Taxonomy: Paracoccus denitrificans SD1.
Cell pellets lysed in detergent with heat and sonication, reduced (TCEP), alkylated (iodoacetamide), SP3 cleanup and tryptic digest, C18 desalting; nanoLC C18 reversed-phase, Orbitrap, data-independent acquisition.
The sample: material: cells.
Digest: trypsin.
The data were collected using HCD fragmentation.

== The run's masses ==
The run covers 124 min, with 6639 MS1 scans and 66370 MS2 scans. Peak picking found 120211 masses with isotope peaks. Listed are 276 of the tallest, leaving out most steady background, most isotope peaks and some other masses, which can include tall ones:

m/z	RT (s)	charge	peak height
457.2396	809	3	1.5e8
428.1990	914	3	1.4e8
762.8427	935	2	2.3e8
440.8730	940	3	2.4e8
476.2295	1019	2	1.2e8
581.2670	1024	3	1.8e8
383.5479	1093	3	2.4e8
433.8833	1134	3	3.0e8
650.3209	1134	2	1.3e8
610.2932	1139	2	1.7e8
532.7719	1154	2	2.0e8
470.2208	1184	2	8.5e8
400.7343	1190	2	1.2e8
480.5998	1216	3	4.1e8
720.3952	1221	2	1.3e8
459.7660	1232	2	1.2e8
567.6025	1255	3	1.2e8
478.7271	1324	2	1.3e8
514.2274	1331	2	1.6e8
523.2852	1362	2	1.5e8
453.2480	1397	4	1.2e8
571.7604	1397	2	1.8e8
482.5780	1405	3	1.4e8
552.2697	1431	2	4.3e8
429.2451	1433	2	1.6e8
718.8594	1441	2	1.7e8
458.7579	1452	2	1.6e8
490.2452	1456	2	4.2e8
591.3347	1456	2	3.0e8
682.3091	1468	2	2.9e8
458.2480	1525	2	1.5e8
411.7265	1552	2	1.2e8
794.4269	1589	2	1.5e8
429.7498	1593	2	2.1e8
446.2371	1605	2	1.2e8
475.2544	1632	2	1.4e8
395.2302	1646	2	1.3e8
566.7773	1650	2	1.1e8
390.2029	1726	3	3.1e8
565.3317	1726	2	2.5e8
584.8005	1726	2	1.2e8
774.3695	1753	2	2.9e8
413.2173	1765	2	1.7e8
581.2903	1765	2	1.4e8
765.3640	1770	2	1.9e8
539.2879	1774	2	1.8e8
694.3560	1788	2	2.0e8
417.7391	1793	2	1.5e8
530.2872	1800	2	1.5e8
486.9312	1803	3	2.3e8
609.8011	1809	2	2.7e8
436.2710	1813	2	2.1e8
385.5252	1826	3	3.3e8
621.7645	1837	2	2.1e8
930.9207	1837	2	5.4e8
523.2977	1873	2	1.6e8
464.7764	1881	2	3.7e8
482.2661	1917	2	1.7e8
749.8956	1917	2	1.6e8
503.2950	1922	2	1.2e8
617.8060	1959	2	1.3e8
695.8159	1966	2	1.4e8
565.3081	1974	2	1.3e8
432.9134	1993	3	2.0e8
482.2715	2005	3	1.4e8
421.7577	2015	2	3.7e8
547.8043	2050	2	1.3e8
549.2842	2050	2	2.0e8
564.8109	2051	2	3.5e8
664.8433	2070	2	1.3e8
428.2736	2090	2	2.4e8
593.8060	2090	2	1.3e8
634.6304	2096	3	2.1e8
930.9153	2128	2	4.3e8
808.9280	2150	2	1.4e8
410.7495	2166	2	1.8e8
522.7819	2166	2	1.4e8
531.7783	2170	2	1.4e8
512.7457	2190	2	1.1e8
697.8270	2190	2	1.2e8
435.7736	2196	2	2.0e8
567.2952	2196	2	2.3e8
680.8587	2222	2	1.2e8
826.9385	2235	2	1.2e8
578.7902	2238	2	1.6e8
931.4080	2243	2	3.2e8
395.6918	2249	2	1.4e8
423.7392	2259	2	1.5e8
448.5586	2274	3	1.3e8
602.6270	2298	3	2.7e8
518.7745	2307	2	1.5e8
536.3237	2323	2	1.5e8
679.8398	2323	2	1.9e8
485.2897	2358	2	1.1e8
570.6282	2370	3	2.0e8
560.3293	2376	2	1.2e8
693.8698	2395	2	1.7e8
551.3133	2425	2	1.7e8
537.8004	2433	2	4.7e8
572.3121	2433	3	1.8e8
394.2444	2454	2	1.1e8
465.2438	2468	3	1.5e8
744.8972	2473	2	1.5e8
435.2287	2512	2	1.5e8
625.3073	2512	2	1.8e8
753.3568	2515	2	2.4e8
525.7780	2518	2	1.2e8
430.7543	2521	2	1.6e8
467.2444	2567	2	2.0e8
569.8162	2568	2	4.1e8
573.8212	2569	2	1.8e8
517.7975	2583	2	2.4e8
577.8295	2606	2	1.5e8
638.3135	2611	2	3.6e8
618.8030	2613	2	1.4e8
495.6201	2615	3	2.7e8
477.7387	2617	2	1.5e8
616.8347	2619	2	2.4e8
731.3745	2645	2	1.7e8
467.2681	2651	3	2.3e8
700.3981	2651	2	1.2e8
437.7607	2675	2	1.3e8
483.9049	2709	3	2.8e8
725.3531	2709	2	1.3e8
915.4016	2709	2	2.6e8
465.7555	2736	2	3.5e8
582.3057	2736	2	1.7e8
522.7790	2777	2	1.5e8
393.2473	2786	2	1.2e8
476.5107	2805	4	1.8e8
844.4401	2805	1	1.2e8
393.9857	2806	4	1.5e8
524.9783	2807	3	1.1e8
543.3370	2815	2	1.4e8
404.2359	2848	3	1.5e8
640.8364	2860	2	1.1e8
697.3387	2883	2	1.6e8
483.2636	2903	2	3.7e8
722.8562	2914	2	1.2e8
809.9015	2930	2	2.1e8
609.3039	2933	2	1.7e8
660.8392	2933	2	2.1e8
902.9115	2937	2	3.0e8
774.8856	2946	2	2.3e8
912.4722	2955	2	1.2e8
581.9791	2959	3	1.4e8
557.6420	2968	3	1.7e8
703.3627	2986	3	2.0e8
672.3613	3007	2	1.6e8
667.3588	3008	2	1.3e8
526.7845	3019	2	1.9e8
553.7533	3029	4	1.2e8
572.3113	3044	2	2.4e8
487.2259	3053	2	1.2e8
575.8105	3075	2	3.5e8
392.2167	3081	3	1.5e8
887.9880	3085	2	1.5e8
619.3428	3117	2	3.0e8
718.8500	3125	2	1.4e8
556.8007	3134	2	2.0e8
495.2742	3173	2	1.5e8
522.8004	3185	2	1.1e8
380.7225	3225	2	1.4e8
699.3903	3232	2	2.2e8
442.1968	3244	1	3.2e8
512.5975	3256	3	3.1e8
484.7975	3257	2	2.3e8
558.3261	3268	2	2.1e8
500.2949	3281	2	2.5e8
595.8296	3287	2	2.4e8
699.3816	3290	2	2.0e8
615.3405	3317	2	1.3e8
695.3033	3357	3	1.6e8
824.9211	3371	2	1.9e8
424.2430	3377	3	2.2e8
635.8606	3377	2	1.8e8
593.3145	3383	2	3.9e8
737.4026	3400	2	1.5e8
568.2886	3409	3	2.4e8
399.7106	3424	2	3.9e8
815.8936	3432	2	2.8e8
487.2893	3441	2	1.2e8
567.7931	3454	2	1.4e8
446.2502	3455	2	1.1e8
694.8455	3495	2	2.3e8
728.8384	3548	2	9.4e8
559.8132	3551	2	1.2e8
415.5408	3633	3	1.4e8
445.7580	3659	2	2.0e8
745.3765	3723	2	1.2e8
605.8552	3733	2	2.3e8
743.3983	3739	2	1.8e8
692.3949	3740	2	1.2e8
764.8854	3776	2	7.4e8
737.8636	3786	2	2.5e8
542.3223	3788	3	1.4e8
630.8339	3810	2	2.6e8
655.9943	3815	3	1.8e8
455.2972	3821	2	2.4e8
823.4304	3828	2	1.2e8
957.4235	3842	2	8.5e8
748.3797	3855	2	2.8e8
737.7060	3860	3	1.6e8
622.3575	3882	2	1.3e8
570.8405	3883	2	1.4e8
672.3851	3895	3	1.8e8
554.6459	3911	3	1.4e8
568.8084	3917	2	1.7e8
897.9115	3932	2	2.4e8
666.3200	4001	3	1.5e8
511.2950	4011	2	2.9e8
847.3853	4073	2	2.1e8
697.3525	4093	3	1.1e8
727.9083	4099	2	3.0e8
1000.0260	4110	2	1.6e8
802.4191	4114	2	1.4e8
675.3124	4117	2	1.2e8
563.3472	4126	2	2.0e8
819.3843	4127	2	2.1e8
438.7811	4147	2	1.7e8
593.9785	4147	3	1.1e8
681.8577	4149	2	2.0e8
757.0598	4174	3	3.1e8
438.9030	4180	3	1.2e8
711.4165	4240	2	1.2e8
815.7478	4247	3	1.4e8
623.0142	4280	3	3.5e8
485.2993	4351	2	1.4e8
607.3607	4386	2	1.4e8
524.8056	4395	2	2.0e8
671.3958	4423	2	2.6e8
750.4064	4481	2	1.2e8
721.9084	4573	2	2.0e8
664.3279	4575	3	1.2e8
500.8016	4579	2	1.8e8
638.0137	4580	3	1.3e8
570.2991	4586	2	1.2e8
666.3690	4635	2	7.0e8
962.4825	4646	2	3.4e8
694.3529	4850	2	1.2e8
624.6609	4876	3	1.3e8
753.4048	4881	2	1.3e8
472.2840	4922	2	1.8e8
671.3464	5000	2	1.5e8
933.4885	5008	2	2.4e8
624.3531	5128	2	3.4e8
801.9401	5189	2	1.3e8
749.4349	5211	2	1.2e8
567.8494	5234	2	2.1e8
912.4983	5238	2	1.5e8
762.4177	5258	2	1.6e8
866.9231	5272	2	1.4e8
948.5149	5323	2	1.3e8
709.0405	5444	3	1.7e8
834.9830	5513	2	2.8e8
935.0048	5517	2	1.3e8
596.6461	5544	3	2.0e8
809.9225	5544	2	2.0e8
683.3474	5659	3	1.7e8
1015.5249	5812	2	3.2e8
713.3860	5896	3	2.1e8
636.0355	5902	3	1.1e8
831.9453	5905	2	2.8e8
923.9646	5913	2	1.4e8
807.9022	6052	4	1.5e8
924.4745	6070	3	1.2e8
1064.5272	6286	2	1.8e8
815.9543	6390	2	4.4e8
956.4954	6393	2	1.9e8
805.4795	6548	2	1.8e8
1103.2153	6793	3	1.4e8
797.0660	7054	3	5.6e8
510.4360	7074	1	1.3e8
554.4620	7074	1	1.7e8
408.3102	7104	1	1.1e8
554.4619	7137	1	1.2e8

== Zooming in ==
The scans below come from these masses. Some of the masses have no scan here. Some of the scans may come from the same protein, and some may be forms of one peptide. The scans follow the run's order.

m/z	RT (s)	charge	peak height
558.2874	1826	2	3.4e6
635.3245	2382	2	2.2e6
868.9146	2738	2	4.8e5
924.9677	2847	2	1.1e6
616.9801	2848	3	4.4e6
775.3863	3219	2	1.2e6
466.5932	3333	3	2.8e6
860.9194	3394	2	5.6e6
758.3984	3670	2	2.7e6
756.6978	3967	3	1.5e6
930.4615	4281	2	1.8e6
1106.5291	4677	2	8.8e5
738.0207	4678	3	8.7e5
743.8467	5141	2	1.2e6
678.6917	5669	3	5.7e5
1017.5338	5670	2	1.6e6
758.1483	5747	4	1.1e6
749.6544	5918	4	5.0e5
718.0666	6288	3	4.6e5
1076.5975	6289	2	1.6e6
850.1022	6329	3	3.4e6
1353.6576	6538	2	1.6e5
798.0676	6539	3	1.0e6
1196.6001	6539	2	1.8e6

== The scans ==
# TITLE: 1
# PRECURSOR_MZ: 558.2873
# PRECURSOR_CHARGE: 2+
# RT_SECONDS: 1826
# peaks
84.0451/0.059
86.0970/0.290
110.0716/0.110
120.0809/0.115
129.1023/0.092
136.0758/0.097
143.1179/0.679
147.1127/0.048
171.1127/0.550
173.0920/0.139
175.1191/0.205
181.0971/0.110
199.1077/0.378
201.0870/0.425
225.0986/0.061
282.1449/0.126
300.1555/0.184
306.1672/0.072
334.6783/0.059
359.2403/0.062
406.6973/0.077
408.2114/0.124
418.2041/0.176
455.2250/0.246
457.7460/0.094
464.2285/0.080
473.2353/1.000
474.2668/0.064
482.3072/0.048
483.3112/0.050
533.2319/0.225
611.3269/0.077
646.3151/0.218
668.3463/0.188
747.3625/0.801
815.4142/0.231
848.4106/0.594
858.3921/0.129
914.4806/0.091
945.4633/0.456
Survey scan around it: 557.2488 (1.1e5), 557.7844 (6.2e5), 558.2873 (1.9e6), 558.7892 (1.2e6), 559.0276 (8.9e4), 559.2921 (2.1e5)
Best match: GIPTTLDNER
Probability: 99%
Source protein: Monosaccharide ABC transporter substrate-binding protein, CUT2 family (Pden_4771, A1BBD8)
Assigned peaks:
| m/z | ion |
|---|---|
| 175.1191 | y1 |
| 418.2041 | y3 |
| 533.2319 | y4 |
| 646.3151 | y5 |
| 747.3625 | y6 |
| 848.4106 | y7 |
| 945.4633 | y8 |
| 473.2353 | y8^2+ |
| 171.1127 | b2 |
| 464.2285 | y8-H2O^2+ |
| 143.1179 | a2 |
| 181.0971 | internal PT-H2O |
| 199.1077 | internal PT |
| 84.0451 | E-H2O immonium |
| 86.0970 | L/I immonium |
Probably mixed in: AEVFGHDALR (2+), giving b2 201.0870, b3 300.1555, y3 359.2403, y4 474.2668, y5 611.3269, y6 668.3463, y7 815.4142, y8 914.4806

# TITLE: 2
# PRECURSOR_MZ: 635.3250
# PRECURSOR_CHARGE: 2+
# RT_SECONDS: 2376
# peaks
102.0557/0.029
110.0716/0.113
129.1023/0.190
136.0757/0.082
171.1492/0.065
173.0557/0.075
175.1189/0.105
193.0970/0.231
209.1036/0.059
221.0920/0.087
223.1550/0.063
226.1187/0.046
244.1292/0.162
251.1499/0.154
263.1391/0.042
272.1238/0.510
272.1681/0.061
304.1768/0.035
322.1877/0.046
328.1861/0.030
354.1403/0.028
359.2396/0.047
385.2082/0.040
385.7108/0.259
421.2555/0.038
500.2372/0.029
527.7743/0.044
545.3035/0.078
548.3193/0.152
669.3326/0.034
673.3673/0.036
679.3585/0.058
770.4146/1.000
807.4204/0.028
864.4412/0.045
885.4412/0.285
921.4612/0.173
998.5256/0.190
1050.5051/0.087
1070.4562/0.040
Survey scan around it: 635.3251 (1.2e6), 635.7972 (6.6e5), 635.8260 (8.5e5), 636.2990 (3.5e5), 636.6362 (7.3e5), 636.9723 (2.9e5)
Best match: DGVLDPQGEAIR
Probability: 99%
Source protein: Phosphoribosylformylglycinamidine synthase subunit PurS (purS, A1B600)
Assigned peaks:
| m/z | ion |
|---|---|
| 175.1189 | y1 |
| 359.2396 | y3 |
| 545.3035 | y5 |
| 673.3673 | y6 |
| 770.4146 | y7 |
| 385.7108 | y7^2+ |
| 885.4412 | y8 |
| 998.5256 | y9 |
| 173.0557 | b2 |
| 272.1238 | b3 |
| 385.2082 | b4 |
| 500.2372 | b5 |
| 244.1292 | a3 |
| 226.1187 | internal PQ |
| 328.1861 | internal VLD |
| 102.0557 | E immonium |

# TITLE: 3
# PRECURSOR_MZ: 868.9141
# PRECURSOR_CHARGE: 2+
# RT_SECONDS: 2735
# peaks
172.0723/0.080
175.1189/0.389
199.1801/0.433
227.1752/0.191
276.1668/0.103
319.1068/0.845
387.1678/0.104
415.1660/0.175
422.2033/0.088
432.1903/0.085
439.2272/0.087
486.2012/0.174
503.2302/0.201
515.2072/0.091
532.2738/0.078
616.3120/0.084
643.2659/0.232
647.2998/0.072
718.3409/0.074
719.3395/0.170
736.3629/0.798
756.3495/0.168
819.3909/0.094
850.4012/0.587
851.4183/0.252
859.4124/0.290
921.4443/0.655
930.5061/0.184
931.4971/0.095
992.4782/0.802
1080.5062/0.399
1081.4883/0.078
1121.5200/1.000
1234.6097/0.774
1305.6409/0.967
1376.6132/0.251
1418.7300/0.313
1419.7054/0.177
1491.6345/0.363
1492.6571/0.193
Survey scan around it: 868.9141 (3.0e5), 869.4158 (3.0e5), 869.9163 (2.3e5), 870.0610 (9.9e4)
Best match: GNM[Oxidation]IALEAANPAYETR
Probability: 98%
Source protein: LexA repressor (lexA, A1B3Z0)
Assigned peaks:
| m/z | ion |
|---|---|
| 175.1189 | y1 |
| 276.1668 | y2 |
| 736.3629 | y6 |
| 850.4012 | y7 |
| 921.4443 | y8 |
| 992.4782 | y9 |
| 1121.5200 | y10 |
| 1234.6097 | y11 |
| 1305.6409 | y12 |
| 1418.7300 | y13 |
| 172.0723 | b2 |
| 319.1068 | b3 |
| 432.1903 | b4 |
| 503.2302 | b5 |
| 616.3120 | b6 |
| 719.3395 | y6-NH3 |
| 415.1660 | b4-NH3 |
| 439.2272 | b5-CH4SO |
| 486.2012 | b5-NH3 |
| 1080.5062 | b11-H2O |
| 1081.4883 | b11-NH3 |

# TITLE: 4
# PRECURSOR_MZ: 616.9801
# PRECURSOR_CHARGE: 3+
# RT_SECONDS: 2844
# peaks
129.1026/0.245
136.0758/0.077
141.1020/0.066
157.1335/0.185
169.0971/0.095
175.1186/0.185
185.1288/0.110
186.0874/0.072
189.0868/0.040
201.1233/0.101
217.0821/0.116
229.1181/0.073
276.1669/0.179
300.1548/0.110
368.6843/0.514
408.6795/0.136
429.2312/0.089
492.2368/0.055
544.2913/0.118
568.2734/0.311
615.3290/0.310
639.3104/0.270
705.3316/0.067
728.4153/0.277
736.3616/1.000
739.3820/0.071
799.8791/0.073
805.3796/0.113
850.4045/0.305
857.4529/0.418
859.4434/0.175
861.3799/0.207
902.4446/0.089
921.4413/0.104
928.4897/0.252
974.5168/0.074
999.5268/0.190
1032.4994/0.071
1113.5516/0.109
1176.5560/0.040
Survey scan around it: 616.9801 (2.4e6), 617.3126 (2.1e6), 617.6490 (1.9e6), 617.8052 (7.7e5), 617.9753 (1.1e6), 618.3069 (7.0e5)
Relative to scan 3, the neutral mass is about 112.10 Da heavier. Shared peaks include scan 3's y1, y2, y6, y7 and y8. Moved by the same mass: that scan's b4 to 544.2913 (b5 here), b5 to 615.3290 (b6 here), b6 to 728.4153 (b7 here).
Best match: KGNMIALEAANPAYETR
Probability: 99%
Source protein: LexA repressor (lexA, A1B3Z0)
Assigned peaks:
| m/z | ion |
|---|---|
| 175.1186 | y1 |
| 276.1669 | y2 |
| 568.2734 | y4 |
| 639.3104 | y5 |
| 736.3616 | y6 |
| 368.6843 | y6^2+ |
| 850.4045 | y7 |
| 921.4413 | y8 |
| 544.2913 | b5 |
| 615.3290 | b6 |
| 728.4153 | b7 |
| 857.4529 | b8 |
| 429.2312 | b8^2+ |
| 928.4897 | b9 |
| 999.5268 | b10 |
| 169.0971 | b2-NH3 |
| 157.1335 | internal IA-CO |
| 185.1288 | internal IA |
| 186.0874 | internal AN |
| 136.0758 | Y immonium |

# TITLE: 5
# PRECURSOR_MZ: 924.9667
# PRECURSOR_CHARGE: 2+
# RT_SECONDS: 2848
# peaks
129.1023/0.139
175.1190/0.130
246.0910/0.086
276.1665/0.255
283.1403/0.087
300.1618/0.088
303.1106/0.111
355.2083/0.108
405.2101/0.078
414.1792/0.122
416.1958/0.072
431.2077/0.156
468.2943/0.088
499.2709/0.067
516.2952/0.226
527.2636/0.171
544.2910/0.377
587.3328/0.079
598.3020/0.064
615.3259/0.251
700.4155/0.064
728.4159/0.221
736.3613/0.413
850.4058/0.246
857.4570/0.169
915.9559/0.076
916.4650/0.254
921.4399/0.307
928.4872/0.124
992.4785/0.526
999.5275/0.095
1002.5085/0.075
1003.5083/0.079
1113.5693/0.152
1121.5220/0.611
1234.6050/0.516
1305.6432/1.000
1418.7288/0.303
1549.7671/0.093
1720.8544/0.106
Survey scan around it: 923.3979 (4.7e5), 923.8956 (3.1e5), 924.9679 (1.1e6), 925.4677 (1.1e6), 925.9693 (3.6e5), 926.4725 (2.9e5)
Same neutral mass as scan 4, in a different charge state and at about the same time. Shared peaks include scan 4's b8, b9, b10, y1, y2, y6, y7 and y8.
Best match: KGNMIALEAANPAYETR
Probability: 99%
Source protein: LexA repressor (lexA, A1B3Z0)
Assigned peaks:
| m/z | ion |
|---|---|
| 175.1190 | y1 |
| 276.1665 | y2 |
| 405.2101 | y3 |
| 736.3613 | y6 |
| 850.4058 | y7 |
| 921.4399 | y8 |
| 992.4785 | y9 |
| 1121.5220 | y10 |
| 1234.6050 | y11 |
| 1305.6432 | y12 |
| 1418.7288 | y13 |
| 1549.7671 | y14 |
| 431.2077 | b4 |
| 544.2910 | b5 |
| 615.3259 | b6 |
| 728.4159 | b7 |
| 857.4570 | b8 |
| 928.4872 | b9 |
| 999.5275 | b10 |
| 1113.5693 | b11 |
| 283.1403 | b3-NH3 |
| 414.1792 | b4-NH3 |
| 527.2636 | b5-NH3 |
| 598.3020 | b6-NH3 |
| 516.2952 | a5 |
| 587.3328 | a6 |
| 700.4155 | a7 |
| 915.9559 | p-H2O^2+ |
| 246.0910 | internal NM |
| 303.1106 | internal GNM |
| 416.1958 | internal GNMI |

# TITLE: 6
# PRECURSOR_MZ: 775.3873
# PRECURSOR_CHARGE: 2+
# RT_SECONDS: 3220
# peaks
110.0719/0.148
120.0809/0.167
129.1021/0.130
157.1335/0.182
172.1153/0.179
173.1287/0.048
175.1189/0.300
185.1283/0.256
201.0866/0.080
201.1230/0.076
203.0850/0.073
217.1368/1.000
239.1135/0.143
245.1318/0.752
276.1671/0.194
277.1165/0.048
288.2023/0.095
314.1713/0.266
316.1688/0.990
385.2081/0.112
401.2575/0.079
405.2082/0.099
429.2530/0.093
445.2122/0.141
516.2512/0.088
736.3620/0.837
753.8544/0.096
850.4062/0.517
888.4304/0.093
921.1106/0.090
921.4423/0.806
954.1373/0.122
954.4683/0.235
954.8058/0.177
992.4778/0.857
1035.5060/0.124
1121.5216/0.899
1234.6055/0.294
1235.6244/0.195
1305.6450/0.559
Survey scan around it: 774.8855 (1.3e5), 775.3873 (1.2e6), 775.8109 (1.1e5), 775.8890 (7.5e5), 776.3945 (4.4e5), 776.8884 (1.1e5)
Compared with scan 4, the neutral mass is about 299.16 Da lighter. Recurring here: scan 4's y1, y2, y6, y7 and y8. Shifted by that mass: scan 4's b5 to 245.1318 (b2 here), b6 to 316.1688 (b3 here), b7 to 429.2530 (b4 here).
Best match: MIALEAANPAYETR
Probability: 99%
Source protein: LexA repressor (lexA, A1B3Z0)
Assigned peaks:
| m/z | ion |
|---|---|
| 175.1189 | y1 |
| 276.1671 | y2 |
| 405.2082 | y3 |
| 736.3620 | y6 |
| 850.4062 | y7 |
| 921.4423 | y8 |
| 992.4778 | y9 |
| 1121.5216 | y10 |
| 1234.6055 | y11 |
| 1305.6450 | y12 |
| 245.1318 | b2 |
| 316.1688 | b3 |
| 429.2530 | b4 |
| 217.1368 | a2 |
| 401.2575 | a4 |
| 157.1335 | internal IA-CO |
| 185.1283 | internal IA |
| 201.0866 | internal EA |
| 314.1713 | internal ALE |
| 385.2081 | internal ALEA |

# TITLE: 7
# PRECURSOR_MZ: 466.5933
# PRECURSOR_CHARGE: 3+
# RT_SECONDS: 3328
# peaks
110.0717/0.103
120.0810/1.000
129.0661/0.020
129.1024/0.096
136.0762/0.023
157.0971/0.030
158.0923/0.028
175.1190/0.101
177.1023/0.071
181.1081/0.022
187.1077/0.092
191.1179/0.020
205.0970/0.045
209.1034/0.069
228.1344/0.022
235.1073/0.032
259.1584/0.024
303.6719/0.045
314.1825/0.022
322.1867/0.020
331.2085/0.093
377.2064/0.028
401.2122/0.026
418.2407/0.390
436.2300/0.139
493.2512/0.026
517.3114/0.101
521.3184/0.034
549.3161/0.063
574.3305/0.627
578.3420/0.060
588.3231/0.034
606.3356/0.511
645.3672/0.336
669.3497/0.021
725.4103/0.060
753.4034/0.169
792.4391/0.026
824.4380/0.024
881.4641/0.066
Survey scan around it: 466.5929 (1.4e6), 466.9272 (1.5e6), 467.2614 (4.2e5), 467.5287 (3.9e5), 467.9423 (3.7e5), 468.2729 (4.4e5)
Best match: HALGGLGFAGVSGVR
Probability: 99%
Source protein: Phosphoribosylformylglycinamidine synthase subunit PurS (purS, A1B600)
Assigned peaks:
| m/z | ion |
|---|---|
| 175.1190 | y1 |
| 331.2085 | y3 |
| 418.2407 | y4 |
| 517.3114 | y5 |
| 259.1584 | y5^2+ |
| 574.3305 | y6 |
| 645.3672 | y7 |
| 792.4391 | y8 |
| 209.1034 | b2 |
| 322.1867 | b3 |
| 436.2300 | b5 |
| 549.3161 | b6 |
| 606.3356 | b7 |
| 303.6719 | b7^2+ |
| 753.4034 | b8 |
| 377.2064 | b8^2+ |
| 824.4380 | b9 |
| 881.4641 | b10 |
| 158.0923 | y1-NH3 |
| 314.1825 | y3-NH3 |
| 401.2122 | y4-NH3 |
| 588.3231 | b7-H2O |
| 181.1081 | a2 |
| 521.3184 | a6 |
| 578.3420 | a7 |
| 725.4103 | a8 |
| 129.0661 | internal AG |
| 129.1024 | internal GV-CO |
| 157.0971 | internal GV |
| 177.1023 | internal GF-CO |
| 187.1077 | internal VS |
| 205.0970 | internal GF |
| 228.1344 | internal LGG |
| 110.0717 | H immonium |
| 120.0810 | F immonium |

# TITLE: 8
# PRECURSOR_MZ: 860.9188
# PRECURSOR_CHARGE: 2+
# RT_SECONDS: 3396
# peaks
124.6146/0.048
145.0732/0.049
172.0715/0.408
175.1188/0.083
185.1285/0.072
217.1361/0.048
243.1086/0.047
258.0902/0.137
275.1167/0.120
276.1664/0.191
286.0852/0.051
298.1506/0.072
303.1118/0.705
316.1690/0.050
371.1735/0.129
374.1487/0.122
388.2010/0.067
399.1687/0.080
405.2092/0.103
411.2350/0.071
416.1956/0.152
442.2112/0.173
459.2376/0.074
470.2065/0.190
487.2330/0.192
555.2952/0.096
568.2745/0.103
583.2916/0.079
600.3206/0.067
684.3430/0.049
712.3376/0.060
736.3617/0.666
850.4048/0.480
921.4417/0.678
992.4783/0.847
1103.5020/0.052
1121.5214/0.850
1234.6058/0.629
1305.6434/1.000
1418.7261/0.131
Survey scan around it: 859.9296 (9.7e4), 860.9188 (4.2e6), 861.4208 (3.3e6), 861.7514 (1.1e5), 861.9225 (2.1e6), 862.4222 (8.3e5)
Compared with scan 3, the neutral mass is about 15.99 Da lighter. The peaks in common include that scan's y6, y7, y8, y9, y10, y11, y12 and y13. Shifted by that mass: that scan's b3 to 303.1118, b4 to 416.1956, b5 to 487.2330, b6 to 600.3206.
Best match: GNMIALEAANPAYETR
Probability: 99%
Source protein: LexA repressor (lexA, A1B3Z0)
Assigned peaks:
| m/z | ion |
|---|---|
| 175.1188 | y1 |
| 276.1664 | y2 |
| 405.2092 | y3 |
| 568.2745 | y4 |
| 736.3617 | y6 |
| 850.4048 | y7 |
| 921.4417 | y8 |
| 992.4783 | y9 |
| 1121.5214 | y10 |
| 1234.6058 | y11 |
| 1305.6434 | y12 |
| 1418.7261 | y13 |
| 172.0715 | b2 |
| 303.1118 | b3 |
| 416.1956 | b4 |
| 487.2330 | b5 |
| 600.3206 | b6 |
| 1103.5020 | y10-H2O |
| 286.0852 | b3-NH3 |
| 399.1687 | b4-NH3 |
| 470.2065 | b5-NH3 |
| 583.2916 | b6-NH3 |
| 712.3376 | b7-NH3 |
| 275.1167 | a3 |
| 388.2010 | a4 |
| 459.2376 | a5 |
| 185.1285 | internal IA |
| 316.1690 | internal MIA |

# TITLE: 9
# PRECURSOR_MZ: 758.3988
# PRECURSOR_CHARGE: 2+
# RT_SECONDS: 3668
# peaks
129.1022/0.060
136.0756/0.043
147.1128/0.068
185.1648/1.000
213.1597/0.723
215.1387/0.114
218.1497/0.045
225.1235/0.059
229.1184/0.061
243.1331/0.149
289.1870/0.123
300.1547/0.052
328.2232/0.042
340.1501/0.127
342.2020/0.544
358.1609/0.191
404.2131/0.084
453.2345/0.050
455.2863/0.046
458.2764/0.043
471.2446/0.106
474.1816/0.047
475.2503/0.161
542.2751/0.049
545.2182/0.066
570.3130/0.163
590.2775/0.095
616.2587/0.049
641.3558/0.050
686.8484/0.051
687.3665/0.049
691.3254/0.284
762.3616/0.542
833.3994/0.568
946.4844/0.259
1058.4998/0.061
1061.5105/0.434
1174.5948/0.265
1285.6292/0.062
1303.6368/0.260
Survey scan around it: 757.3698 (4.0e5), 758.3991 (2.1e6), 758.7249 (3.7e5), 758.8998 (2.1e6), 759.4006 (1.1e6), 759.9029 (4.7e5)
Best match: VIELDLAATDADAAK
Probability: 99%
Source protein: Phosphoribosylformylglycinamidine synthase subunit PurS (purS, A1B600)
Assigned peaks:
| m/z | ion |
|---|---|
| 147.1128 | y1 |
| 218.1497 | y2 |
| 289.1870 | y3 |
| 404.2131 | y4 |
| 475.2503 | y5 |
| 590.2775 | y6 |
| 691.3254 | y7 |
| 762.3616 | y8 |
| 833.3994 | y9 |
| 946.4844 | y10 |
| 1061.5105 | y11 |
| 1174.5948 | y12 |
| 1303.6368 | y13 |
| 213.1597 | b2 |
| 342.2020 | b3 |
| 455.2863 | b4 |
| 570.3130 | b5 |
| 129.1022 | y1-H2O |
| 1285.6292 | y13-H2O |
| 185.1648 | a2 |
| 215.1387 | internal IE-CO |
| 225.1235 | internal IE-H2O |
| 229.1184 | internal LD |
| 243.1331 | internal IE |
| 300.1547 | internal DLA |
| 340.1501 | internal ELD-H2O |
| 358.1609 | internal ELD |
| 471.2446 | internal IELD |

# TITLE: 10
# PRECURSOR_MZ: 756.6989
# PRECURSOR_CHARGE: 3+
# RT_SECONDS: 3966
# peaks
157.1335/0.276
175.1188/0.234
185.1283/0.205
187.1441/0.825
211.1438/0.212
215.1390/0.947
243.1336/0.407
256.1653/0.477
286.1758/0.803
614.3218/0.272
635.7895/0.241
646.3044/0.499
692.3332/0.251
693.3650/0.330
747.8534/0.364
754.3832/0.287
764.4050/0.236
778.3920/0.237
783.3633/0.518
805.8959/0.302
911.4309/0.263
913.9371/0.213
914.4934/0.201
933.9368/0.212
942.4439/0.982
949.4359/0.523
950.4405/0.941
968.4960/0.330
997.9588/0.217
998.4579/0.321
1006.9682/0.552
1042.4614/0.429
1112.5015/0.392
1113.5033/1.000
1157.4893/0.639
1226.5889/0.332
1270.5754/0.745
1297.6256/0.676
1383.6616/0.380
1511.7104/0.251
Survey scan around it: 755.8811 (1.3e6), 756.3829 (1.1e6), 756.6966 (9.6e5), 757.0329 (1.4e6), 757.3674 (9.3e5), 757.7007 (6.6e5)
Best match: AALEGSEVQILDMQHGNWNR
Probability: 99%
Source protein: Monosaccharide ABC transporter substrate-binding protein, CUT2 family (Pden_4771, A1BBD8)
Assigned peaks:
| m/z | ion |
|---|---|
| 175.1188 | y1 |
| 646.3044 | y5 |
| 783.3633 | y6 |
| 911.4309 | y7 |
| 1042.4614 | y8 |
| 1157.4893 | y9 |
| 1270.5754 | y10 |
| 635.7895 | y10^2+ |
| 1383.6616 | y11 |
| 692.3332 | y11^2+ |
| 1511.7104 | y12 |
| 805.8959 | y13^2+ |
| 913.9371 | y15^2+ |
| 942.4439 | y16^2+ |
| 1006.9682 | y17^2+ |
| 256.1653 | b3 |
| 747.8534 | y12-NH3^2+ |
| 933.9368 | y16-NH3^2+ |
| 997.9588 | y17-H2O^2+ |
| 998.4579 | y17-NH3^2+ |
| 157.1335 | internal AL-CO |
| 185.1283 | internal AL |
| 215.1390 | internal LE-CO |
| 243.1336 | internal LE |

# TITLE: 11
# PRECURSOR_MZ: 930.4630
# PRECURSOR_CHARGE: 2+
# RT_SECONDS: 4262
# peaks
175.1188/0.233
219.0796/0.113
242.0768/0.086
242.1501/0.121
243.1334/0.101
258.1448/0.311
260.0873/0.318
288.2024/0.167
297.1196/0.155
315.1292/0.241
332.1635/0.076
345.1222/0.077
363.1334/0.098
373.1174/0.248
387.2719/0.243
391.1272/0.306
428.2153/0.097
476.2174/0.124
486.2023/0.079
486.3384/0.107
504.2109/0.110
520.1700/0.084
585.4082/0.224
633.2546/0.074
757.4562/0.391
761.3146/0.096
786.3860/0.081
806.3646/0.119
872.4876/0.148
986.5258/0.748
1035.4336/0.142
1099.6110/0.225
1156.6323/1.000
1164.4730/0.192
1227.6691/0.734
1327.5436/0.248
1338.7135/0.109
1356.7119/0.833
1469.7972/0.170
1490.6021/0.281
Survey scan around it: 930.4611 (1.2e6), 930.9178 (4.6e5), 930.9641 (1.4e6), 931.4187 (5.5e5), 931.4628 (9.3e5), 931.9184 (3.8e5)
Best match: GDSMIEAGINDGDVVVIR
Probability: 99%
Source protein: LexA repressor (lexA, A1B3Z0)
Assigned peaks:
| m/z | ion |
|---|---|
| 175.1188 | y1 |
| 288.2024 | y2 |
| 387.2719 | y3 |
| 486.3384 | y4 |
| 585.4082 | y5 |
| 757.4562 | y7 |
| 872.4876 | y8 |
| 986.5258 | y9 |
| 1099.6110 | y10 |
| 1156.6323 | y11 |
| 1227.6691 | y12 |
| 1356.7119 | y13 |
| 1469.7972 | y14 |
| 260.0873 | b3 |
| 391.1272 | b4 |
| 504.2109 | b5 |
| 633.2546 | b6 |
| 761.3146 | b8 |
| 242.0768 | b3-H2O |
| 373.1174 | b4-H2O |
| 486.2023 | b5-H2O |
| 363.1334 | a4 |
| 476.2174 | a5 |
| 219.0796 | internal SM |
| 242.1501 | internal AGI |
| 243.1334 | internal IE |
| 332.1635 | internal SMI |

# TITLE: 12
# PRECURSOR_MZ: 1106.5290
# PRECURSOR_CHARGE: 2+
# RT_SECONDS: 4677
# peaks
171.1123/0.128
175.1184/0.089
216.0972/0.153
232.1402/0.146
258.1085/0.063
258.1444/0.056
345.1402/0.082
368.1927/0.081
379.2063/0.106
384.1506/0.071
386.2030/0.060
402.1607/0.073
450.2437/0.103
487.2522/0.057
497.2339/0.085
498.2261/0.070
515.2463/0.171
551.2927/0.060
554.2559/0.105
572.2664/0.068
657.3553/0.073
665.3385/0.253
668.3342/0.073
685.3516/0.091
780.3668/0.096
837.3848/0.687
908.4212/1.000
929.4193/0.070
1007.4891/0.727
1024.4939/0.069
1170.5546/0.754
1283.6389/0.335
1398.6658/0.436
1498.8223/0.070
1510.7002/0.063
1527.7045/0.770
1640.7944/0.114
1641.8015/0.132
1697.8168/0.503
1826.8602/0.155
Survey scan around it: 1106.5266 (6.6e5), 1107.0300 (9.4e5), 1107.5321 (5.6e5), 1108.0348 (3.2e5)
Best match: GLSQEGIEDLYVAGDNTAFGR
Probability: 99%
Source protein: Monosaccharide ABC transporter substrate-binding protein, CUT2 family (Pden_4771, A1BBD8)
Assigned peaks:
| m/z | ion |
|---|---|
| 175.1184 | y1 |
| 232.1402 | y2 |
| 379.2063 | y3 |
| 450.2437 | y4 |
| 551.2927 | y5 |
| 665.3385 | y6 |
| 780.3668 | y7 |
| 837.3848 | y8 |
| 908.4212 | y9 |
| 1007.4891 | y10 |
| 1170.5546 | y11 |
| 1283.6389 | y12 |
| 1398.6658 | y13 |
| 1527.7045 | y14 |
| 1640.7944 | y15 |
| 1697.8168 | y16 |
| 1826.8602 | y17 |
| 171.1123 | b2 |
| 258.1444 | b3 |
| 386.2030 | b4 |
| 515.2463 | b5 |
| 572.2664 | b6 |
| 685.3516 | b7 |
| 929.4193 | b9 |
| 368.1927 | b4-H2O |
| 497.2339 | b5-H2O |
| 554.2559 | b6-H2O |
| 1024.4939 | b10-H2O |
| 487.2522 | a5 |
| 657.3553 | a7 |
| 216.0972 | internal SQ |
| 258.1085 | internal QE |
| 345.1402 | internal SQE |
| 402.1607 | internal SQEG |
| 1641.8015 | y15 isotope |

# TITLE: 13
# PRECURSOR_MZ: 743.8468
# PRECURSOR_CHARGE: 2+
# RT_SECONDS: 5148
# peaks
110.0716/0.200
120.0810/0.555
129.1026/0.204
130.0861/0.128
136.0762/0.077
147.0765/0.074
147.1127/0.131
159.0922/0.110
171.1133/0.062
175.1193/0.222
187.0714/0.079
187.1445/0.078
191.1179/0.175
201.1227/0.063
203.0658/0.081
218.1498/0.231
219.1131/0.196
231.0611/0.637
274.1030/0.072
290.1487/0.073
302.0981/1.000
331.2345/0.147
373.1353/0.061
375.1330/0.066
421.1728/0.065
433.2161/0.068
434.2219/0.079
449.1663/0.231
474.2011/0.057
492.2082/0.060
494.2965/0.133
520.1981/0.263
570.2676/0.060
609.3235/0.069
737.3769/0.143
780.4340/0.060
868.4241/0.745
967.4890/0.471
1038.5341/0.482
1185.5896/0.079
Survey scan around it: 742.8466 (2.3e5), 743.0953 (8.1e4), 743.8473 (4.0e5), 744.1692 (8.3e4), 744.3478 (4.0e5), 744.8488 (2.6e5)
Best match: DDAFAVMQDYLAK
Probability: 99%
Source protein: Monosaccharide ABC transporter substrate-binding protein, CUT2 family (Pden_4771, A1BBD8)
Assigned peaks:
| m/z | ion |
|---|---|
| 147.1127 | y1 |
| 218.1498 | y2 |
| 331.2345 | y3 |
| 494.2965 | y4 |
| 609.3235 | y5 |
| 737.3769 | y6 |
| 868.4241 | y7 |
| 967.4890 | y8 |
| 1038.5341 | y9 |
| 1185.5896 | y10 |
| 231.0611 | b2 |
| 302.0981 | b3 |
| 449.1663 | b4 |
| 520.1981 | b5 |
| 129.1026 | y1-H2O |
| 130.0861 | y1-NH3 |
| 201.1227 | y2-NH3 |
| 203.0658 | a2 |
| 274.1030 | a3 |
| 421.1728 | a4 |
| 492.2082 | a5 |
| 171.1133 | internal AV |
| 187.0714 | internal DA |
| 191.1179 | internal AF-CO |
| 219.1131 | internal AF |
| 290.1487 | internal AFA |
| 375.1330 | internal MQD |
| 474.2011 | internal VMQD |
| 120.0810 | F immonium |
| 136.0762 | Y immonium |

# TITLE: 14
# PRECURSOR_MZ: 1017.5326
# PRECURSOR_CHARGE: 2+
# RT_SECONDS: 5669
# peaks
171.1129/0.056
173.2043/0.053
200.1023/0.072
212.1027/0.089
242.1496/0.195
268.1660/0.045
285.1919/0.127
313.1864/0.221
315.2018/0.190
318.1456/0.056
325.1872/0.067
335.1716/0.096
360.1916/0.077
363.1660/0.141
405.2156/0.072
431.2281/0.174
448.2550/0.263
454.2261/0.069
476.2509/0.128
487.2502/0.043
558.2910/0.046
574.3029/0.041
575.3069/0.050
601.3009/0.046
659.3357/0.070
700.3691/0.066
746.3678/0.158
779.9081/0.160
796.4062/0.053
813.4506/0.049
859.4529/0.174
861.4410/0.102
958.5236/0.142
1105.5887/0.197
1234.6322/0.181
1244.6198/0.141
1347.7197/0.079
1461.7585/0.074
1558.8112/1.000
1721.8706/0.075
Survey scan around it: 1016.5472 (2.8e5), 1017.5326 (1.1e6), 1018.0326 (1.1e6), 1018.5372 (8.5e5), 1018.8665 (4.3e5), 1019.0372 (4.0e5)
Best match: LGAAYPNLEFVLSTAGDPAK
Probability: 99%
Source protein: Monosaccharide ABC transporter substrate-binding protein, CUT2 family (Pden_4771, A1BBD8)
Assigned peaks:
| m/z | ion |
|---|---|
| 315.2018 | y3 |
| 487.2502 | y5 |
| 558.2910 | y6 |
| 659.3357 | y7 |
| 746.3678 | y8 |
| 859.4529 | y9 |
| 958.5236 | y10 |
| 1105.5887 | y11 |
| 1234.6322 | y12 |
| 1347.7197 | y13 |
| 1461.7585 | y14 |
| 1558.8112 | y15 |
| 779.9081 | y15^2+ |
| 1721.8706 | y16 |
| 861.4410 | y16^2+ |
| 171.1129 | b2 |
| 242.1496 | b3 |
| 313.1864 | b4 |
| 476.2509 | b5 |
| 285.1919 | a4 |
| 448.2550 | a5 |
| 200.1023 | internal GAA |
| 212.1027 | internal PN |
| 325.1872 | internal PNL |
| 363.1660 | internal GAAY |
| 454.2261 | internal PNLE |
| 601.3009 | internal PNLEF |
| 700.3691 | internal PNLEFV |

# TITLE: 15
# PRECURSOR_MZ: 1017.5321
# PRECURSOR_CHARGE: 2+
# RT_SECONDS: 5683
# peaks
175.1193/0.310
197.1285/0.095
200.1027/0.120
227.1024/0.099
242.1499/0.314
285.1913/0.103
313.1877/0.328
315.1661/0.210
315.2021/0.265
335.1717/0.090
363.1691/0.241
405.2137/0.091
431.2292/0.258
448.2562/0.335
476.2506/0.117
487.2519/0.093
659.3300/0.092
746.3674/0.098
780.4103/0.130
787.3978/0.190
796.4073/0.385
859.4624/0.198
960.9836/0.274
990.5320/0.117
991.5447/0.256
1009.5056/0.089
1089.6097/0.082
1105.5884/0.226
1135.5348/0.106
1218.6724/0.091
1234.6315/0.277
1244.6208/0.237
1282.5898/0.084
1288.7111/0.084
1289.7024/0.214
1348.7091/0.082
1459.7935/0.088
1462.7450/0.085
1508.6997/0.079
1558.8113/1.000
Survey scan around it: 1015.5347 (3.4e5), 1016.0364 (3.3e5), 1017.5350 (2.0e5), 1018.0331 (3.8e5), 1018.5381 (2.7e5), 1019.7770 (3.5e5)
The same precursor as scan 14 and at about the same time. Recurring here: scan 14's b5, y3, y5, y7, y8, y11, y12 and y15.
Best match: LGAAYPNLEFVLSTAGDPAK
Probability: 99%
Source protein: Monosaccharide ABC transporter substrate-binding protein, CUT2 family (Pden_4771, A1BBD8)
Assigned peaks:
| m/z | ion |
|---|---|
| 315.2021 | y3 |
| 487.2519 | y5 |
| 659.3300 | y7 |
| 746.3674 | y8 |
| 1105.5884 | y11 |
| 1234.6315 | y12 |
| 1558.8113 | y15 |
| 960.9836 | y19^2+ |
| 242.1499 | b3 |
| 313.1877 | b4 |
| 476.2506 | b5 |
| 285.1913 | a4 |
| 448.2562 | a5 |
| 200.1027 | internal GAA |
| 363.1691 | internal GAAY |

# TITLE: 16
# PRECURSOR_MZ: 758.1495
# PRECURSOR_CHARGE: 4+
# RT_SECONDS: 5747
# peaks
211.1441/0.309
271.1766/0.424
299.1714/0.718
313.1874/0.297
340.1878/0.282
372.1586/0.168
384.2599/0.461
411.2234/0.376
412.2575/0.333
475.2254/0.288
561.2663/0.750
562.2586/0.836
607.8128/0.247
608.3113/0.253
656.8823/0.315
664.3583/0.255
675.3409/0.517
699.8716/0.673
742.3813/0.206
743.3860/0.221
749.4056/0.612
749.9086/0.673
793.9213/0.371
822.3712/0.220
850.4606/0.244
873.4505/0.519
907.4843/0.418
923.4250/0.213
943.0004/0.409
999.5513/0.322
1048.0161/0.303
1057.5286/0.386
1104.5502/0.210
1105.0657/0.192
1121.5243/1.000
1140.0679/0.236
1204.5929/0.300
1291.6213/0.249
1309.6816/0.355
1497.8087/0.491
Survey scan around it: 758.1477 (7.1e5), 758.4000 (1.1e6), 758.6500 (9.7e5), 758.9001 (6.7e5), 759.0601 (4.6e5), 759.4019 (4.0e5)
Best match: IAAGVPIEAISEISHHIAVPTTM[Oxidation]LSGQDR
Probability: 90%
Source protein: LexA repressor (lexA, A1B3Z0)
Assigned peaks:
| m/z | ion |
|---|---|
| 475.2254 | y4 |
| 562.2586 | y5 |
| 675.3409 | y6 |
| 822.3712 | y7 |
| 923.4250 | y8 |
| 1121.5243 | y10 |
| 561.2663 | y10^2+ |
| 1291.6213 | y12 |
| 1048.0161 | y19^2+ |
| 1104.5502 | y20^2+ |
| 1140.0679 | y21^2+ |
| 1204.5929 | y22^2+ |
| 1309.6816 | y24^2+ |
| 873.4505 | y24^3+ |
| 313.1874 | b4 |
| 412.2575 | b5 |
| 1057.5286 | y10-CH4SO |
| 384.2599 | a5 |
| 211.1441 | internal PI |
| 299.1714 | internal AAGV |
| 340.1878 | internal PIE |
| 411.2234 | internal PIEA |

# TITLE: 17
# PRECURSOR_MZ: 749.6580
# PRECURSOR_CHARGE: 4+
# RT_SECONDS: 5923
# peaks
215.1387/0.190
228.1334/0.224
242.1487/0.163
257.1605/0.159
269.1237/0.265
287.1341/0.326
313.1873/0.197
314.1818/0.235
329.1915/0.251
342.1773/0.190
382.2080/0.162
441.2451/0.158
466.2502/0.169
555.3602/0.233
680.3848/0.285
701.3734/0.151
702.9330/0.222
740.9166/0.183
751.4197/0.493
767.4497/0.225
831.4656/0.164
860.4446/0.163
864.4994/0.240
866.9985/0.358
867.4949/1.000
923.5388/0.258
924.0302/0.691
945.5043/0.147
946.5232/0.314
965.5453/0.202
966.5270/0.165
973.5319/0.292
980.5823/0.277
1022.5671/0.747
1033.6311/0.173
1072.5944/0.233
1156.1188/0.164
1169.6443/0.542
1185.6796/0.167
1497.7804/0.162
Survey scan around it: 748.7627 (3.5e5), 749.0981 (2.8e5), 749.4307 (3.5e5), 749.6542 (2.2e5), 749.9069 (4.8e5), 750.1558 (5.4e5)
Best match: VGAGGVMLPNHAPLAIAEQFGTLATIHGPR
Probability: 90%
Source protein: Luciferase-like monooxygenase (Pden_0403, A1AZ23)
Assigned peaks:
| m/z | ion |
|---|---|
| 329.1915 | y3 |
| 466.2502 | y4 |
| 680.3848 | y6 |
| 751.4197 | y7 |
| 864.4994 | y8 |
| 965.5453 | y9 |
| 1022.5671 | y10 |
| 1169.6443 | y11 |
| 1497.7804 | y14 |
| 946.5232 | y18^2+ |
| 1156.1188 | y22^2+ |
| 228.1334 | b3 |
| 342.1773 | b5 |
| 441.2451 | b6 |
| 973.5319 | y19-NH3^2+ |
| 740.9166 | b16-H2O^2+ |
| 314.1818 | a5 |
| 215.1387 | internal TL |

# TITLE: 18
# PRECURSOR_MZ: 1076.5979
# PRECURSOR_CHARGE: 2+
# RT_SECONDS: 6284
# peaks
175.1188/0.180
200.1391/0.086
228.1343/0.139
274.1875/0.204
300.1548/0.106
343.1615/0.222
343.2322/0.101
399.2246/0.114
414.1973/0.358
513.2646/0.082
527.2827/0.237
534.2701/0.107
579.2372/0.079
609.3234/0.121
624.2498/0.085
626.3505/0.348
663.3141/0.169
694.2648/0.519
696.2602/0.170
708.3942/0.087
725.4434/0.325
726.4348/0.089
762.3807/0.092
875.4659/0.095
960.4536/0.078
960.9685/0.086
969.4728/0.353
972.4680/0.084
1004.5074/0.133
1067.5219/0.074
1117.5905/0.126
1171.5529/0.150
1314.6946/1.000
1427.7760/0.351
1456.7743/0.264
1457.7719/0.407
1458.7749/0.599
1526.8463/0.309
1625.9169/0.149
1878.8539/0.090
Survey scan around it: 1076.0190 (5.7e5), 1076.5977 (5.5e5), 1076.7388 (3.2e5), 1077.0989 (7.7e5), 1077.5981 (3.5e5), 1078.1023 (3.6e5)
Best match: NIDALVVLPFESEPLTAPVK
Probability: 99%
Source protein: Monosaccharide ABC transporter substrate-binding protein, CUT2 family (Pden_4771, A1BBD8)
Assigned peaks:
| m/z | ion |
|---|---|
| 343.2322 | y3 |
| 609.3234 | y11^2+ |
| 1314.6946 | y12 |
| 1427.7760 | y13 |
| 1526.8463 | y14 |
| 1625.9169 | y15 |
| 228.1343 | b2 |
| 343.1615 | b3 |
| 414.1973 | b4 |
| 527.2827 | b5 |
| 626.3505 | b6 |
| 708.3942 | b7-NH3 |
| 200.1391 | a2 |
| 300.1548 | internal IDA |
| 399.2246 | internal DALV |

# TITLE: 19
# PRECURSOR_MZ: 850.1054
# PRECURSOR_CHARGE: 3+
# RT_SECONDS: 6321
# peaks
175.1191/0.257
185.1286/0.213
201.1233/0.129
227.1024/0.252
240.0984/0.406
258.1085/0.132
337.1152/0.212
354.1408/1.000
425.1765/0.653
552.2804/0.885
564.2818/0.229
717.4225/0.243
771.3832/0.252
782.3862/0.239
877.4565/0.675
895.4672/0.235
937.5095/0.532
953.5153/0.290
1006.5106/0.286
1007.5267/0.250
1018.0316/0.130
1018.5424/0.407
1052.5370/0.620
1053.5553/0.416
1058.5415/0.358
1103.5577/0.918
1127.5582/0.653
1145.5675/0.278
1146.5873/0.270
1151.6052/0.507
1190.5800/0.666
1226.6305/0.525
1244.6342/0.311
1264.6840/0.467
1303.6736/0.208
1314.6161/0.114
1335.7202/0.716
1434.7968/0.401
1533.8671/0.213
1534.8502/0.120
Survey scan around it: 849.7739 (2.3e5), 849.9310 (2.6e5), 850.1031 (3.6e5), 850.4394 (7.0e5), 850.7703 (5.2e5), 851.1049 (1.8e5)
Best match: EQNAAESGDIVVALVDGYEATLKR
Probability: 90%
Source protein: LexA repressor (lexA, A1B3Z0)
Assigned peaks:
| m/z | ion |
|---|---|
| 175.1191 | y1 |
| 717.4225 | y6 |
| 937.5095 | y8 |
| 1052.5370 | y9 |
| 1151.6052 | y10 |
| 1264.6840 | y11 |
| 1335.7202 | y12 |
| 1434.7968 | y13 |
| 1533.8671 | y14 |
| 953.5153 | y18^2+ |
| 1018.0316 | y19^2+ |
| 1053.5553 | y20^2+ |
| 258.1085 | b2 |
| 240.0984 | b2-H2O |
| 354.1408 | b3-H2O |
| 425.1765 | b4-H2O |
| 185.1286 | internal AL |

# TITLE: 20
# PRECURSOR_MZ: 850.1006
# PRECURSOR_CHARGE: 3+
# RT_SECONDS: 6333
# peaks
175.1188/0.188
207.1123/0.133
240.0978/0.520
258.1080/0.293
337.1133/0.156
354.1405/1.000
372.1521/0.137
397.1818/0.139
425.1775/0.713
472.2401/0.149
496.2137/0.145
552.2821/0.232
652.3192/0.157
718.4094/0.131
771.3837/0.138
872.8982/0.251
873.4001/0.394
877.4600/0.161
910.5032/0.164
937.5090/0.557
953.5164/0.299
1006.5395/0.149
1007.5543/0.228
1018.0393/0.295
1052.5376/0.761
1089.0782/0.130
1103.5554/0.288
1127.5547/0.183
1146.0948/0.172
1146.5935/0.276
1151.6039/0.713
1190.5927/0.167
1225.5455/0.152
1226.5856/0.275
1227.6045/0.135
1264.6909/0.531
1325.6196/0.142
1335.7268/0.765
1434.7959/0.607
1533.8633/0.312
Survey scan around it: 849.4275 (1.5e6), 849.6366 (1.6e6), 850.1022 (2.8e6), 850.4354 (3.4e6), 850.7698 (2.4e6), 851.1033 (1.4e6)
Same precursor as scan 19 and at about the same time. Recurring here: that scan's y9, y10, y11, y12, y13, y14, y18^2+ and y19^2+.
Best match: EQNAAESGDIVVALVDGYEATLKR
Probability: 99%
Source protein: LexA repressor (lexA, A1B3Z0)
Assigned peaks:
| m/z | ion |
|---|---|
| 175.1188 | y1 |
| 937.5090 | y8 |
| 1052.5376 | y9 |
| 1151.6039 | y10 |
| 1264.6909 | y11 |
| 1335.7268 | y12 |
| 1434.7959 | y13 |
| 1533.8633 | y14 |
| 953.5164 | y18^2+ |
| 1018.0393 | y19^2+ |
| 1089.0782 | y21^2+ |
| 1146.0948 | y22^2+ |
| 258.1080 | b2 |
| 372.1521 | b3 |
| 240.0978 | b2-H2O |
| 354.1405 | b3-H2O |
| 425.1775 | b4-H2O |
| 496.2137 | b5-H2O |
| 1146.5935 | y22^2+ isotope |

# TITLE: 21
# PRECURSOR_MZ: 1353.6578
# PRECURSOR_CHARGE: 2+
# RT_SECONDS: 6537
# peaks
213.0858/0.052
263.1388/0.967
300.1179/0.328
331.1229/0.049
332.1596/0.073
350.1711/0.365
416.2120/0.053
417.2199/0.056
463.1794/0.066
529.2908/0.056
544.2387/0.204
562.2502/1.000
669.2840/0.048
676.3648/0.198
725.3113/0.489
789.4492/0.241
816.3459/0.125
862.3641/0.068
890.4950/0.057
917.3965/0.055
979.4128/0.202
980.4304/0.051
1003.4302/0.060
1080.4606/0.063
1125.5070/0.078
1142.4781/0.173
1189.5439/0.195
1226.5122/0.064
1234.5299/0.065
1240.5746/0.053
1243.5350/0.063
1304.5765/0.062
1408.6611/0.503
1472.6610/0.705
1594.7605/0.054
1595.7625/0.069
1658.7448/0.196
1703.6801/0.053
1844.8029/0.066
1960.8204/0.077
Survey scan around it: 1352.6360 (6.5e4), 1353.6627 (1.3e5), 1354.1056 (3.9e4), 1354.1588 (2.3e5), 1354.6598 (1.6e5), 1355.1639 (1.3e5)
Best match: FIISSQLITPENAEQFYYPDSPF
Probability: 90%
Source protein: Monosaccharide ABC transporter substrate-binding protein, CUT2 family (Pden_4771, A1BBD8)
Assigned peaks:
| m/z | ion |
|---|---|
| 263.1388 | y2 |
| 350.1711 | y3 |
| 562.2502 | y5 |
| 725.3113 | y6 |
| 676.3648 | b6 |
| 789.4492 | b7 |
| 332.1596 | y3-H2O |
| 544.2387 | y5-H2O |
| 213.0858 | internal PD |
| 300.1179 | internal PDS |
| 416.2120 | internal ISSQ |
| 463.1794 | internal YPDS |
| 669.2840 | internal PENAEQ |

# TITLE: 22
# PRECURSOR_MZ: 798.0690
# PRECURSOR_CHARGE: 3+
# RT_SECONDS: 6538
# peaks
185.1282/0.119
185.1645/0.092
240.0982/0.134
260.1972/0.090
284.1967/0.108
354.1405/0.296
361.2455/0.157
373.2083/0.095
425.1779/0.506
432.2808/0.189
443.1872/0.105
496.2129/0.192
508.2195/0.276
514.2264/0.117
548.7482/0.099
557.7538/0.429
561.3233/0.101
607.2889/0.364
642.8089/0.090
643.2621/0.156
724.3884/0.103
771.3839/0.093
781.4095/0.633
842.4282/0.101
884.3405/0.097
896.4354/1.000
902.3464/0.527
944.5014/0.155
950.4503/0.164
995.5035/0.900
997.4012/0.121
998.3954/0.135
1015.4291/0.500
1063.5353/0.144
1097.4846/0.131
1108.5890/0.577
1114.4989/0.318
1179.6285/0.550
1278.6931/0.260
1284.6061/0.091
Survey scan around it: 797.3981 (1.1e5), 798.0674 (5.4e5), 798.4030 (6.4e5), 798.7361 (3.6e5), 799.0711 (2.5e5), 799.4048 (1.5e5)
Relative to scan 20, the neutral mass is about 156.09 Da lighter. Shifted by that mass: scan 20's y8 to 781.4095 (y7 here), y9 to 896.4354 (y8 here), y10 to 995.5035 (y9 here), y11 to 1108.5890 (y10 here), y12 to 1179.6285 (y11 here).
Best match: EQNAAESGDIVVALVDGYEATLK
Probability: 99%
Source protein: LexA repressor (lexA, A1B3Z0)
Assigned peaks:
| m/z | ion |
|---|---|
| 260.1972 | y2 |
| 361.2455 | y3 |
| 432.2808 | y4 |
| 561.3233 | y5 |
| 724.3884 | y6 |
| 781.4095 | y7 |
| 896.4354 | y8 |
| 995.5035 | y9 |
| 1108.5890 | y10 |
| 1179.6285 | y11 |
| 1278.6931 | y12 |
| 443.1872 | b4 |
| 514.2264 | b5 |
| 643.2621 | b6 |
| 902.3464 | b9 |
| 1015.4291 | b10 |
| 1114.4989 | b11 |
| 1284.6061 | b13 |
| 240.0982 | b2-H2O |
| 354.1405 | b3-H2O |
| 425.1779 | b4-H2O |
| 496.2129 | b5-H2O |
| 884.3405 | b9-H2O |
| 998.3954 | b10-NH3 |
| 1097.4846 | b11-NH3 |
| 185.1282 | internal AL |
| 284.1967 | internal VAL |

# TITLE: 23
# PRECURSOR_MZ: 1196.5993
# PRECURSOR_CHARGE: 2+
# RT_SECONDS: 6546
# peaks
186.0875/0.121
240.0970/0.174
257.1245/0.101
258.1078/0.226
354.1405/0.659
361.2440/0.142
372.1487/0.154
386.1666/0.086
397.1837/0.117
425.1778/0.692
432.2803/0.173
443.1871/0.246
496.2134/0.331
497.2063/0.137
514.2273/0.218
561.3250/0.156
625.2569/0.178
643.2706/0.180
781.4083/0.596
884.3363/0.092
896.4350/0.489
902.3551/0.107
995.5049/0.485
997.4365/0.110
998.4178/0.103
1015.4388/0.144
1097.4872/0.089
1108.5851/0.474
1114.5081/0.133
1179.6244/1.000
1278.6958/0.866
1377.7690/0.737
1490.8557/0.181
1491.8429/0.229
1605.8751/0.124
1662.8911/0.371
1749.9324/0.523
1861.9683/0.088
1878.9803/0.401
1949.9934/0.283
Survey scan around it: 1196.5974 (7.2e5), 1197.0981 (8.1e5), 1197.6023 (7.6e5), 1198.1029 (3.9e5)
Same neutral mass as scan 22, in a different charge state and at about the same time. Recurring here: that scan's y4, y5, y7, y8, y9, y10, y11 and y12.
Best match: EQNAAESGDIVVALVDGYEATLK
Probability: 99%
Source protein: LexA repressor (lexA, A1B3Z0)
Assigned peaks:
| m/z | ion |
|---|---|
| 361.2440 | y3 |
| 432.2803 | y4 |
| 561.3250 | y5 |
| 781.4083 | y7 |
| 896.4350 | y8 |
| 995.5049 | y9 |
| 1108.5851 | y10 |
| 1179.6244 | y11 |
| 1278.6958 | y12 |
| 1377.7690 | y13 |
| 1490.8557 | y14 |
| 1605.8751 | y15 |
| 1662.8911 | y16 |
| 1749.9324 | y17 |
| 1878.9803 | y18 |
| 1949.9934 | y19 |
| 258.1078 | b2 |
| 372.1487 | b3 |
| 443.1871 | b4 |
| 514.2273 | b5 |
| 643.2706 | b6 |
| 902.3551 | b9 |
| 1015.4388 | b10 |
| 1114.5081 | b11 |
| 1861.9683 | y18-NH3 |
| 240.0970 | b2-H2O |
| 354.1405 | b3-H2O |
| 425.1778 | b4-H2O |
| 496.2134 | b5-H2O |
| 497.2063 | b5-NH3 |
| 625.2569 | b6-H2O |
| 884.3363 | b9-H2O |
| 997.4365 | b10-H2O |
| 998.4178 | b10-NH3 |
| 1097.4872 | b11-NH3 |
| 186.0875 | internal NA |
| 257.1245 | internal NAA |
| 386.1666 | internal NAAE |

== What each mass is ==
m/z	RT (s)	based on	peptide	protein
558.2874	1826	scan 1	GIPTTLDNER	Monosaccharide ABC transporter substrate-binding protein, CUT2 family (A1BBD8)
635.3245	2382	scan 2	DGVLDPQGEAIR	purS
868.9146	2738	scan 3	GNM[Oxidation]IALEAANPAYETR	lexA
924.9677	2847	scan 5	KGNMIALEAANPAYETR	lexA
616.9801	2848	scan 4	KGNMIALEAANPAYETR	lexA
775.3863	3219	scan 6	MIALEAANPAYETR	lexA
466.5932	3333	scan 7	HALGGLGFAGVSGVR	purS
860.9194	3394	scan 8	GNMIALEAANPAYETR	lexA
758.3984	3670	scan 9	VIELDLAATDADAAK	purS
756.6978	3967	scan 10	AALEGSEVQILDMQHGNWNR	Monosaccharide ABC transporter substrate-binding protein, CUT2 family (A1BBD8)
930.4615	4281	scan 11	GDSMIEAGINDGDVVVIR	lexA
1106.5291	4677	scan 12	GLSQEGIEDLYVAGDNTAFGR	Monosaccharide ABC transporter substrate-binding protein, CUT2 family (A1BBD8)
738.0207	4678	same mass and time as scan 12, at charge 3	GLSQEGIEDLYVAGDNTAFGR	Monosaccharide ABC transporter substrate-binding protein, CUT2 family (A1BBD8)
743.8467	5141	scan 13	DDAFAVMQDYLAK	Monosaccharide ABC transporter substrate-binding protein, CUT2 family (A1BBD8)
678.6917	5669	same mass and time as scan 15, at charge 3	LGAAYPNLEFVLSTAGDPAK	Monosaccharide ABC transporter substrate-binding protein, CUT2 family (A1BBD8)
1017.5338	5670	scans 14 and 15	LGAAYPNLEFVLSTAGDPAK	Monosaccharide ABC transporter substrate-binding protein, CUT2 family (A1BBD8)
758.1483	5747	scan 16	IAAGVPIEAISEISHHIAVPTTM[Oxidation]LSGQDR	lexA
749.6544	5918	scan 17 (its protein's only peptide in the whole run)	VGAGGVMLPNHAPLAIAEQFGTLATIHGPR	Luciferase-like monooxygenase (A1AZ23) (rests on one peptide)
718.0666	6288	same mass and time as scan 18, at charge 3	NIDALVVLPFESEPLTAPVK	Monosaccharide ABC transporter substrate-binding protein, CUT2 family (A1BBD8)
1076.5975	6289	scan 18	NIDALVVLPFESEPLTAPVK	Monosaccharide ABC transporter substrate-binding protein, CUT2 family (A1BBD8)
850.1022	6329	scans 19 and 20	EQNAAESGDIVVALVDGYEATLKR	lexA
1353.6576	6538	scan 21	FIISSQLITPENAEQFYYPDSPF	Monosaccharide ABC transporter substrate-binding protein, CUT2 family (A1BBD8)
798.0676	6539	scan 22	EQNAAESGDIVVALVDGYEATLK	lexA
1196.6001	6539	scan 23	EQNAAESGDIVVALVDGYEATLK	lexA

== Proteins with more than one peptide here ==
- Scans 1, 10, 12, 13, 14, 15, 18 and 21: 7 peptides of Monosaccharide ABC transporter substrate-binding protein, CUT2 family (Pden_4771, A1BBD8). These scans cover residues 58-77, 90-109, 124-144, 165-174, 180-212 and 297-319 of its 319 residues.
- Scans 2, 7 and 9: 3 peptides of Phosphoribosylformylglycinamidine synthase subunit PurS (purS, A1B600). These scans cover residues 11-37 and 41-55 of its 79 residues.
- Scans 3, 4, 5, 6, 8, 11, 16, 19, 20, 22 and 23: 7 peptides of LexA repressor (lexA, A1B3Z0). These scans cover residues 115-143, 151-192 and 196-212 of its 232 residues.